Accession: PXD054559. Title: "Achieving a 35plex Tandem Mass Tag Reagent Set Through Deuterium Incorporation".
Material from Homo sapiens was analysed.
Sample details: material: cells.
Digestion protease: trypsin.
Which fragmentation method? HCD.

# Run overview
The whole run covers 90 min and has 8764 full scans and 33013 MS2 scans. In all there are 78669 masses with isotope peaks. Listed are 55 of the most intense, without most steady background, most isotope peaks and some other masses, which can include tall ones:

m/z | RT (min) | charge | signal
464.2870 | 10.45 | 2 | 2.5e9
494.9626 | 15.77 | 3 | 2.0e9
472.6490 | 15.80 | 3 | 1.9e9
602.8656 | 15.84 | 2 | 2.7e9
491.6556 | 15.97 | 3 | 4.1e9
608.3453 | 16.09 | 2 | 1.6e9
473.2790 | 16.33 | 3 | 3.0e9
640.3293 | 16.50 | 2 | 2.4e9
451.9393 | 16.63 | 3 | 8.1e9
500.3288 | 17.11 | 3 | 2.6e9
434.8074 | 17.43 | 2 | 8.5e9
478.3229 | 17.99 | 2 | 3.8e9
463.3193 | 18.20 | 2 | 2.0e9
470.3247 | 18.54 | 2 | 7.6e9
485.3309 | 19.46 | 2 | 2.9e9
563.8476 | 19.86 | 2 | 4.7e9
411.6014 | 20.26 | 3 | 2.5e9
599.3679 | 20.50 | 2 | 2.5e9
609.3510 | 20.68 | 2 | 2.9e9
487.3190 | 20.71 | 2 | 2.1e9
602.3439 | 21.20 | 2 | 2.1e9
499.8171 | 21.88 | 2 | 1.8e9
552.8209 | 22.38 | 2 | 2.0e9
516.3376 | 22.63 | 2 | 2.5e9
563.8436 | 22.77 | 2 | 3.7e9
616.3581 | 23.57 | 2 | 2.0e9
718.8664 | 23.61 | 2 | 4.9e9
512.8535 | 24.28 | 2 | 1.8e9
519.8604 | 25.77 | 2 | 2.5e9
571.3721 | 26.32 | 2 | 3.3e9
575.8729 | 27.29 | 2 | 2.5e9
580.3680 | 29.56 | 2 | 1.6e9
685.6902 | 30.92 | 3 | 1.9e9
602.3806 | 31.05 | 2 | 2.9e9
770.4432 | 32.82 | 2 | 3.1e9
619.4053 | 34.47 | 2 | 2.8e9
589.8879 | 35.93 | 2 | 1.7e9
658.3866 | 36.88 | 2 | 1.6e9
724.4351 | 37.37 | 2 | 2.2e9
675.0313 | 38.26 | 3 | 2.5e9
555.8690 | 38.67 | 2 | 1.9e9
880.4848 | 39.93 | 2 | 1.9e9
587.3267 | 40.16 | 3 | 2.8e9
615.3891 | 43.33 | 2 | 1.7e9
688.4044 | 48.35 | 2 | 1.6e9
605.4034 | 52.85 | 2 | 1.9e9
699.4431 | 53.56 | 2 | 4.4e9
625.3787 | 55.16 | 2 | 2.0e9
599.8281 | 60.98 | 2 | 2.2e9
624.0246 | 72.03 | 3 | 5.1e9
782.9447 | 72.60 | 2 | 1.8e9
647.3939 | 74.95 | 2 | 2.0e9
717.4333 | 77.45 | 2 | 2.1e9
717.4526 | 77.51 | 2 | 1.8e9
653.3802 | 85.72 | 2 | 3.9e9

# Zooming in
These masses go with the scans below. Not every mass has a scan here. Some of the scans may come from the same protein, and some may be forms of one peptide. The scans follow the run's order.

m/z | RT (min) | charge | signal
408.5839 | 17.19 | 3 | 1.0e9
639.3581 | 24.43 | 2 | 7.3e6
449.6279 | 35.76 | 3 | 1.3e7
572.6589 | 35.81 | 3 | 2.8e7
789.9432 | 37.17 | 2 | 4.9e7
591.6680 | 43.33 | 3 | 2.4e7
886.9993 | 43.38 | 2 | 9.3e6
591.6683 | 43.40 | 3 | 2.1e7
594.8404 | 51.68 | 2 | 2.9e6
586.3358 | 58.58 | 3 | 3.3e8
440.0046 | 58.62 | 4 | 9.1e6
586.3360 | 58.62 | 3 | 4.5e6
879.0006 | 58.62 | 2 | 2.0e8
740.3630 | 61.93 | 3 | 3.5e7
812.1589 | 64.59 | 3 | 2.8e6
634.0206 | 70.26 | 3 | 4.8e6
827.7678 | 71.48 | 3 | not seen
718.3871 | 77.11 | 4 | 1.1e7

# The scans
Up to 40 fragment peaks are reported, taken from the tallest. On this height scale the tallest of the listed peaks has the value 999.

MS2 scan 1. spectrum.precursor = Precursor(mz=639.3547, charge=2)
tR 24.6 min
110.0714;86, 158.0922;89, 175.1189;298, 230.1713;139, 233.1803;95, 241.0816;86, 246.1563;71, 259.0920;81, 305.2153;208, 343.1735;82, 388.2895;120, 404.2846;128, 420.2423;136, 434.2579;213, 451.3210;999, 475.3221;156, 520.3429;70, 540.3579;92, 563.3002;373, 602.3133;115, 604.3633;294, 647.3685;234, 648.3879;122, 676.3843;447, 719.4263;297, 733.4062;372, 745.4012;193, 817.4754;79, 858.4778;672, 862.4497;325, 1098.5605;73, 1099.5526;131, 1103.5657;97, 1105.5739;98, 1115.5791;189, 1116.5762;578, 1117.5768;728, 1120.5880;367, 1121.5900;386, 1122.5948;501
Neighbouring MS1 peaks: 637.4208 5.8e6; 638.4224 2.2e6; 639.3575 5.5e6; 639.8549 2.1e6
Fragment matches: 175.1189 (y1 +R) | 246.1563 (y2 +A) | 745.4012 (y7) | 858.4778 (y8 +L) | 420.2423 (b1 +(+304.21)-D) | 647.3685 (b3 +LN) | 817.4754 (b5 +LG) | 158.0922 (y1-NH3) | 343.1735 (y3-NH3) | 305.2153 (intact tag)
Rank 1: (+304.21)-DLNLGTNAR (prob. 90%)
Source protein: Up-regulator of cell proliferation (URGCP, Q8TCY9)

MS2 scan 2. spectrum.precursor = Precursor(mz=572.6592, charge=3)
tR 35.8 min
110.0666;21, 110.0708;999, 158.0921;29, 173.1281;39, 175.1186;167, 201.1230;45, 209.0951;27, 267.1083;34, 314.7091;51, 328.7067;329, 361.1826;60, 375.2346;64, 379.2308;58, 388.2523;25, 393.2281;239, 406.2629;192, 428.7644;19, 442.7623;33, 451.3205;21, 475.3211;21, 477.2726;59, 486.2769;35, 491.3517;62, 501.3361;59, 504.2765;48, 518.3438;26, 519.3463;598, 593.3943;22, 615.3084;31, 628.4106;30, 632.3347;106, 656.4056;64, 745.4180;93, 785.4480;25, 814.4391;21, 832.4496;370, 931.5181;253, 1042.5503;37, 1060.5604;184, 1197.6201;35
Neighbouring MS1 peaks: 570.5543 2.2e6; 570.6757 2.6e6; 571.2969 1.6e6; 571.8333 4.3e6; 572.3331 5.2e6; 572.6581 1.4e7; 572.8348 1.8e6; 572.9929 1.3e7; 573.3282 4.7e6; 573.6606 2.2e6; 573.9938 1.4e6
Fragment matches: 451.3205 (y1 +K(+304.21)) | 1060.5604 (y6) | 1197.6201 (y7 +H) | 406.2629 (b1 +(+304.21)-T) | 519.3463 (b2 +I) | 656.4056 (b3 +H) | 328.7067 (b3 2+) | 379.2308 (b4 2+ +T) | 1042.5503 (y6-H2O) | 501.3361 (b2-H2O) | 491.3517 (a2) | 628.4106 (a3) | 110.0708 (H immonium)
Rank 1: (+304.21)-TIHTFPC(+47.98)LK(+304.21) (prob. 85%); something else (prob. 15%)
Source protein: Cerebellar degeneration-related protein 2-like (CDR2L, Q86X02)

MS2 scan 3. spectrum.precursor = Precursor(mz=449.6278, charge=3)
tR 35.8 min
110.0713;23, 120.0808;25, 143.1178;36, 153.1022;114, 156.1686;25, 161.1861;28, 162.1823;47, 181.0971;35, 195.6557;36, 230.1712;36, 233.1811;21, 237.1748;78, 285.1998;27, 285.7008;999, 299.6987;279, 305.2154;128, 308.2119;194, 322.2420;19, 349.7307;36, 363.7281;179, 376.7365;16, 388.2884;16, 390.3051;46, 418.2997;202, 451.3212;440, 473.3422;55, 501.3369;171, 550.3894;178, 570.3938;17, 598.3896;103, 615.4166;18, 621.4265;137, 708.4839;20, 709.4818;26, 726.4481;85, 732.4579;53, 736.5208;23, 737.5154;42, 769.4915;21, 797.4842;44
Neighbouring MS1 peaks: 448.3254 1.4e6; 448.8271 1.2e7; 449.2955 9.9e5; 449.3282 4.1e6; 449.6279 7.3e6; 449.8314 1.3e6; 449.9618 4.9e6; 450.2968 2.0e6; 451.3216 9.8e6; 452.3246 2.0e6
Fragment matches: 451.3212 (y1 +K(+304.21)) | 550.3894 (y2 +V) | 621.4265 (y3 +A) | 418.2997 (b1 +(+304.21)-L) | 501.3369 (b2 +T(-18.01)) | 598.3896 (b3 +P) | 726.4481 (b4 +Q) | 797.4842 (b5 +A) | 732.4579 (y4-NH3) | 390.3051 (a1) | 473.3422 (a2) | 570.3938 (a3) | 769.4915 (a5) | 305.2154 (intact tag)
Rank 1: (+304.21)-LT(-18.01)PQAVK(+304.21) (prob. 90%)
Source protein: Eukaryotic translation initiation factor 2 subunit 1 (EIF2S1, P05198)

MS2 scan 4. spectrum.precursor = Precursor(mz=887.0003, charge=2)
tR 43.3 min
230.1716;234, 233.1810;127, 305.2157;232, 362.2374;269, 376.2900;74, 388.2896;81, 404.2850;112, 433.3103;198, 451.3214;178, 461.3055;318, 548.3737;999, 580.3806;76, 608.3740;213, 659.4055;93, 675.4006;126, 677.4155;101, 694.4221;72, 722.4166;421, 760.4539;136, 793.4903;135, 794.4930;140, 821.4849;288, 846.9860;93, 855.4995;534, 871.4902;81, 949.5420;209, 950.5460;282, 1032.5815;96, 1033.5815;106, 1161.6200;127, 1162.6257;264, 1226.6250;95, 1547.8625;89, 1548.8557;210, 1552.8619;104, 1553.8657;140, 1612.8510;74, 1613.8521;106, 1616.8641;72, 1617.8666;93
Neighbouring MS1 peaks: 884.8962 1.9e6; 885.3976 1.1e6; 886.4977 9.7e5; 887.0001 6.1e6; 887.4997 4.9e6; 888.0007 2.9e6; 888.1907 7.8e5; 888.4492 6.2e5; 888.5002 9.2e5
Fragment matches: 451.3214 (y1 +K(+304.21)) | 548.3737 (y2 +P) | 677.4155 (y3 +E) | 362.2374 (b1 +(+304.21)-G) | 461.3055 (b2 +V) | 608.3740 (b3 +F) | 722.4166 (b4 +N) | 821.4849 (b5 +V) | 949.5420 (b6 +Q) | 659.4055 (y3-H2O) | 760.4539 (y4-CH4SO) | 1032.5815 (b7-CH4SO) | 1161.6200 (b8-CH4SO) | 433.3103 (a2) | 580.3806 (a3) | 694.4221 (a4) | 793.4903 (a5) | 305.2157 (intact tag) | 1033.5815 (b7-CH4SO isotope)
Rank 1: (+304.21)-GVFNVQM(+15.99)EPK(+304.21) (prob. 99%)
Source protein: Eukaryotic translation initiation factor 2 subunit 1 (EIF2S1, P05198)

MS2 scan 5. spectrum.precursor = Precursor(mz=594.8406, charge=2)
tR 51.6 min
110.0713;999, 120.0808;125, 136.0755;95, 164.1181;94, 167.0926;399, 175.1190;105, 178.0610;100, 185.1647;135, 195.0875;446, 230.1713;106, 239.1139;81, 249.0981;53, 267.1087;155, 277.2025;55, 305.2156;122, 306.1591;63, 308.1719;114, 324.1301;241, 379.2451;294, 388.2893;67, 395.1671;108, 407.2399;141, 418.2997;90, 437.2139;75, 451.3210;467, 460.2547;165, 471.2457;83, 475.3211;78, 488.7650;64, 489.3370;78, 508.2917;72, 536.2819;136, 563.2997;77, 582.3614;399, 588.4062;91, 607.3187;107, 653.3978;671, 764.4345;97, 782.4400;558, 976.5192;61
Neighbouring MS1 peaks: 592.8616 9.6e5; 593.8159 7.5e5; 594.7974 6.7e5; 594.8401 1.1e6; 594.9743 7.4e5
Fragment matches: no ion series assigned
Rank 1: unknown

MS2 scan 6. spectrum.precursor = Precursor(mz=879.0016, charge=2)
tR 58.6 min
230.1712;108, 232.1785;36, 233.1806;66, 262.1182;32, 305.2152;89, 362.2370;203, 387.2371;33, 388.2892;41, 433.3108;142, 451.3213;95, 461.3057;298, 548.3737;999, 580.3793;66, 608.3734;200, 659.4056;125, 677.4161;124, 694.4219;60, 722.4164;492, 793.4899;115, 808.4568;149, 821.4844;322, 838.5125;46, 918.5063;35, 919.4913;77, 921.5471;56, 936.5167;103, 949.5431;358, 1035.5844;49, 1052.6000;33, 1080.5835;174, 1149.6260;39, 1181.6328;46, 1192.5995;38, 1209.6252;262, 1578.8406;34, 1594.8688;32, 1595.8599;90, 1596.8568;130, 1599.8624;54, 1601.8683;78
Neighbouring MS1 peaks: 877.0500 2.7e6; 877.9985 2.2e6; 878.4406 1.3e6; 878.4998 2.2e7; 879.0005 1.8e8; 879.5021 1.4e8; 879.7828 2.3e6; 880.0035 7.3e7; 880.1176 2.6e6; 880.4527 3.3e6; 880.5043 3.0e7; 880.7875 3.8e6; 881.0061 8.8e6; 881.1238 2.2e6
Compared with scan 4, this peptide measures about 16.00 Da lighter. Recurring here: that scan's b2, b3, b4, b5, b6, y1, y2 and y3.
Fragment matches: 451.3213 (y1 +K(+304.21)) | 548.3737 (y2 +P) | 677.4161 (y3 +E) | 808.4568 (y4 +M) | 936.5167 (y5 +Q) | 1035.5844 (y6 +V) | 1149.6260 (y7 +N) | 362.2370 (b1 +(+304.21)-G) | 461.3057 (b2 +V) | 608.3734 (b3 +F) | 722.4164 (b4 +N) | 821.4844 (b5 +V) | 949.5431 (b6 +Q) | 1080.5835 (b7 +M) | 1209.6252 (b8 +E) | 659.4056 (y3-H2O) | 918.5063 (y5-H2O) | 919.4913 (y5-NH3) | 1192.5995 (b8-NH3) | 433.3108 (a2) | 580.3793 (a3) | 694.4219 (a4) | 793.4899 (a5) | 921.5471 (a6) | 1181.6328 (a8) | 262.1182 (int(FN)) | 305.2152 (intact tag)
Rank 1: (+304.21)-GVFNVQMEPK(+304.21) (prob. 99%)
Source protein: Eukaryotic translation initiation factor 2 subunit 1 (EIF2S1, P05198)

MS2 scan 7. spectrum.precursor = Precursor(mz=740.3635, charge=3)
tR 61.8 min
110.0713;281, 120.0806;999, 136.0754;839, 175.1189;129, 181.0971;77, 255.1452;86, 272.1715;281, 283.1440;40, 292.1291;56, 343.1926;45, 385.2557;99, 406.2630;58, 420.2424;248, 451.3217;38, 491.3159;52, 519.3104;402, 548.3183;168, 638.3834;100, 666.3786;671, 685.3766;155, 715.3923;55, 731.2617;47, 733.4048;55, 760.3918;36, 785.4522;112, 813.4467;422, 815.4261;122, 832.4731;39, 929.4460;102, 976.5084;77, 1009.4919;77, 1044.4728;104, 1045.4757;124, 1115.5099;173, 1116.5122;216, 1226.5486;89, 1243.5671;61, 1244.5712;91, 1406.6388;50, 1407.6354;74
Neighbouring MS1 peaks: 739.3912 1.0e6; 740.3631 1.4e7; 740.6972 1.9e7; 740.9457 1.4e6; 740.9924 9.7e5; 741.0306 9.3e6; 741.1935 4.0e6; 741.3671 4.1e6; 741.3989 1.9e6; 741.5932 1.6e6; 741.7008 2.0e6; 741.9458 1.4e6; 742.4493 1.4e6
Fragment matches: 175.1189 (y1 +R) | 272.1715 (y2 +P) | 385.2557 (y3 +I) | 548.3183 (y4 +Y) | 685.3766 (y5 +H) | 343.1926 (y5 2+) | 929.4460 (y7 +DE) | 1044.4728 (y8 +D) | 1115.5099 (y9 +A) | 1243.5671 (y10 +Q) | 1406.6388 (y11 +Y) | 420.2424 (b1 +(+304.21)-D) | 519.3104 (b2 +V) | 666.3786 (b3 +F) | 813.4467 (b4 +F) | 976.5084 (b5 +Y) | 255.1452 (y2-NH3) | 1226.5486 (y10-NH3) | 491.3159 (a2) | 638.3834 (a3) | 785.4522 (a4) | 292.1291 (int(YQ)) | 110.0713 (H immonium) | 120.0806 (F immonium) | 136.0754 (Y immonium) | 1045.4757 (y8 isotope) | 1116.5122 (y9 isotope) | 1244.5712 (y10 isotope) | 1407.6354 (y11 isotope)
Rank 1: (+304.21)-DVFFYQADDEHYIPR (prob. 99%)
Source protein: Tubulin gamma-2 chain (TUBG2, Q9NRH3) (or a close relative)

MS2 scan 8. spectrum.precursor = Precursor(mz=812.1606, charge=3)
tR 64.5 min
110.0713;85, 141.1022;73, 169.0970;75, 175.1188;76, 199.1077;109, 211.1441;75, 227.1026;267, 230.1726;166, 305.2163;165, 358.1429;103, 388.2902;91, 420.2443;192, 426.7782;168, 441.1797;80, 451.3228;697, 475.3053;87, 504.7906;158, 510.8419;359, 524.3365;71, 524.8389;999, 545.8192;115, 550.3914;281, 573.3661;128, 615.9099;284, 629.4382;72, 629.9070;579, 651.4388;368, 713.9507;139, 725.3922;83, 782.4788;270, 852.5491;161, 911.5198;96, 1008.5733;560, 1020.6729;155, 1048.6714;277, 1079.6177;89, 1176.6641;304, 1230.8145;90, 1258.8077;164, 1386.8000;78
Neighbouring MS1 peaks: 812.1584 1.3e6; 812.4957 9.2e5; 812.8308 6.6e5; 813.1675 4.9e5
Fragment matches: 451.3228 (y1 +K(+304.21)) | 550.3914 (y2 +V) | 651.4388 (y3 +T) | 782.4788 (y4 +M) | 911.5198 (y5 +E) | 1008.5733 (y6 +P) | 504.7906 (y6 2+) | 1079.6177 (y7 +A) | 1176.6641 (y8 +P) | 1386.8000 (y10 +PL) | 420.2443 (b1 +(+304.21)-D) | 852.5491 (b2 +K(+304.21)) | 426.7782 (b2 2+) | 475.3053 (b3 2+ +P) | 1048.6714 (b4 +V) | 524.8389 (b4 2+) | 573.3661 (b5 2+ +P) | 1258.8077 (b6 +L) | 629.9070 (b6 2+) | 713.9507 (b8 2+ +PA) | 1020.6729 (a4) | 1230.8145 (a6) | 141.1022 (int(PA-CO)) | 169.0970 (int(PA)) | 199.1077 (int(PE-CO)) | 211.1441 (int(PL)) | 227.1026 (int(PE)) | 358.1429 (int(PEM)) | 629.4382 (int(K(+304.21)PV)) | 305.2163 (intact tag)
Rank 1: (+304.21)-DK(+304.21)PVPLPAPEMTVK(+304.21) (prob. 99%)
Source protein: Bromodomain-containing protein 8 (BRD8, Q9H0E9)

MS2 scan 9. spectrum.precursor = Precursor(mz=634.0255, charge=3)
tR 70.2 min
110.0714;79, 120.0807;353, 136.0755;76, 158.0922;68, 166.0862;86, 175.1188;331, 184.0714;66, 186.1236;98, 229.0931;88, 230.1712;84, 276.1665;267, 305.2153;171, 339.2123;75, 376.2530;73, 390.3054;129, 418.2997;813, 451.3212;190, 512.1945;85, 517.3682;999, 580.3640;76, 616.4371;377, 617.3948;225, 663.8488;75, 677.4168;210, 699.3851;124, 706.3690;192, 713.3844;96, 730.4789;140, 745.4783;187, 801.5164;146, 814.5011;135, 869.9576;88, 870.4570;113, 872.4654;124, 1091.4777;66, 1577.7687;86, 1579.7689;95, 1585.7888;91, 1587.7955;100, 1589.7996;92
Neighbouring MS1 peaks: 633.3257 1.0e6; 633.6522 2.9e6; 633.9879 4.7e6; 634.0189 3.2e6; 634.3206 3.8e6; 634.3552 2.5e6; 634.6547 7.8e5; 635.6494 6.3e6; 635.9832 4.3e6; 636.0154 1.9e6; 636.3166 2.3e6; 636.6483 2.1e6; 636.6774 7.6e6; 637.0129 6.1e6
Fragment matches: 451.3212 (y1 +K(+304.21)) | 580.3640 (y2 +E) | 677.4168 (y3 +P) | 339.2123 (y3 2+) | 706.3690 (y10 2+) | 376.2530 (b1 +(+304.21)-A) | 617.3948 (b4 +LAG) | 730.4789 (b5 +L) | 801.5164 (b6 +A) | 120.0807 (F immonium) | 305.2153 (intact tag)
Rank 1: (+304.21)-ALAGLAFC(+57.02)DPEK(+304.21) (prob. 99%)
Source protein: Up-regulator of cell proliferation (URGCP, Q8TCY9)

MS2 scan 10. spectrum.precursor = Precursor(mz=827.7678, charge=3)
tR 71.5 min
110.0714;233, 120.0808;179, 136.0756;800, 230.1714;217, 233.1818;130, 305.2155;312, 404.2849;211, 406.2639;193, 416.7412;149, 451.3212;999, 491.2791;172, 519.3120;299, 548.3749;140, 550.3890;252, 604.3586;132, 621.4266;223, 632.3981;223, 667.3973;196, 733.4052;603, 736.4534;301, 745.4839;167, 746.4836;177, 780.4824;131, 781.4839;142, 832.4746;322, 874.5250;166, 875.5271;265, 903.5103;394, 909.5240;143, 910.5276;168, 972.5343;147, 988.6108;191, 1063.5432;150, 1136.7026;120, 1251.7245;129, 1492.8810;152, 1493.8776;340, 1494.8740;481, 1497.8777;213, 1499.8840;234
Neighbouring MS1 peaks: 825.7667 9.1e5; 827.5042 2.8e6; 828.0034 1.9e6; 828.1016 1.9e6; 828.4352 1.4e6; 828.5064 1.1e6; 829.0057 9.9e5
Fragment matches: 451.3212 (y1 +K(+304.21)) | 550.3890 (y2 +V) | 621.4266 (y3 +A) | 736.4534 (y4 +D) | 491.2791 (b2 +(+304.21)-AD) | 604.3586 (b3 +I) | 733.4052 (b4 +E) | 832.4746 (b5 +V) | 903.5103 (b6 +A) | 1063.5432 (b7 +C(+57.02)) | 136.0756 (Y immonium) | 305.2155 (intact tag)
Rank 1: (+304.21)-ADIEVAC(+57.02)YGYEGIDAVK(+304.21) (prob. 99%)
Source protein: Eukaryotic translation initiation factor 2 subunit 1 (EIF2S1, P05198)

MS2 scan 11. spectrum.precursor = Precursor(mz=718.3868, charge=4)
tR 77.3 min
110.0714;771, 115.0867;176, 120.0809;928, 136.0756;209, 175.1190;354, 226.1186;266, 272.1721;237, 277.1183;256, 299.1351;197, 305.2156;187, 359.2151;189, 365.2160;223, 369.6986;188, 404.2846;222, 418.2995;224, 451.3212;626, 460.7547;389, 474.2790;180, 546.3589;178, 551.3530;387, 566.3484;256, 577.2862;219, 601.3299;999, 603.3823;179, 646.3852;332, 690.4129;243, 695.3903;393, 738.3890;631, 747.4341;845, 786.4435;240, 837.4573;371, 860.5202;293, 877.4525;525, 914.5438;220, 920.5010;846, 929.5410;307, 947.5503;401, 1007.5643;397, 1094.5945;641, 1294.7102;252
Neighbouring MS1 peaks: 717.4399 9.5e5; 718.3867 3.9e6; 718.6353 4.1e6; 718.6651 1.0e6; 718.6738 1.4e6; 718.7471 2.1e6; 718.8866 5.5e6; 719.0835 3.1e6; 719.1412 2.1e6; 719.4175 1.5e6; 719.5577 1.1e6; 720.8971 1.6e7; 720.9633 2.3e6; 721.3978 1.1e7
Fragment matches: 451.3212 (y1 +K(+304.21)) | 566.3484 (y2 +D) | 695.3903 (y3 +E) | 920.5010 (y5 +PQ) | 460.7547 (y5 2+) | 418.2995 (b1 +(+304.21)-I) | 646.3852 (b3 +NN) | 877.4525 (b5 +AC(+57.02)) | 120.0809 (F immonium) | 305.2156 (intact tag)
Rank 1: (+304.21)-INNAC(+57.02)FEAVVVTNTIPQEDK(+304.21) (prob. 90%)
Source protein: Ribose-phosphate pyrophosphokinase 1 (PRPS1, P60891)

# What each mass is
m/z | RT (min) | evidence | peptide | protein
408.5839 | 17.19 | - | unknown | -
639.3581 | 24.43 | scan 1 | (+304.21)-DLNLGTNAR | URGCP
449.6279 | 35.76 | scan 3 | (+304.21)-LT(-18.01)PQAVK(+304.21) | EIF2S1
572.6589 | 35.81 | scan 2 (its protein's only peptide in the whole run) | (+304.21)-TIHTFPC(+47.98)LK(+304.21) | CDR2L (rests on one peptide)
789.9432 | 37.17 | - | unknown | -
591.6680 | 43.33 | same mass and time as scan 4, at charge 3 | (+304.21)-GVFNVQM(+15.99)EPK(+304.21) | EIF2S1
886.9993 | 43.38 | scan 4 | (+304.21)-GVFNVQM(+15.99)EPK(+304.21) | EIF2S1
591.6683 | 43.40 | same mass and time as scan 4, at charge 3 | (+304.21)-GVFNVQM(+15.99)EPK(+304.21) | EIF2S1
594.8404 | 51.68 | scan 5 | unknown | -
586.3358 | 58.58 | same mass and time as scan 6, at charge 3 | (+304.21)-GVFNVQMEPK(+304.21) | EIF2S1
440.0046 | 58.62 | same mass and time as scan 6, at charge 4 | (+304.21)-GVFNVQMEPK(+304.21) | EIF2S1
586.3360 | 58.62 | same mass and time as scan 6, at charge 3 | (+304.21)-GVFNVQMEPK(+304.21) | EIF2S1
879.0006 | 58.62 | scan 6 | (+304.21)-GVFNVQMEPK(+304.21) | EIF2S1
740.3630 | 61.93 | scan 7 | (+304.21)-DVFFYQADDEHYIPR | TUBG2 (or a close relative)
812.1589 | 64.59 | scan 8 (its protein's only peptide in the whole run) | (+304.21)-DK(+304.21)PVPLPAPEMTVK(+304.21) | BRD8 (rests on one peptide)
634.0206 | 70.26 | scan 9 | (+304.21)-ALAGLAFC(+57.02)DPEK(+304.21) | URGCP
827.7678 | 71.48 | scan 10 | (+304.21)-ADIEVAC(+57.02)YGYEGIDAVK(+304.21) | EIF2S1
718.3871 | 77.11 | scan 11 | (+304.21)-INNAC(+57.02)FEAVVVTNTIPQEDK(+304.21) | PRPS1

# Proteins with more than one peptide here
- Scans 1 and 9: 2 peptides of Up-regulator of cell proliferation (URGCP, Q8TCY9). These scans cover residues 297-305 and 861-872 of its 931 residues.
- Scans 3, 4, 6 and 10: 3 peptides of Eukaryotic translation initiation factor 2 subunit 1 (EIF2S1, P05198). These scans cover residues 184-190, 193-209 and 267-276 of its 315 residues.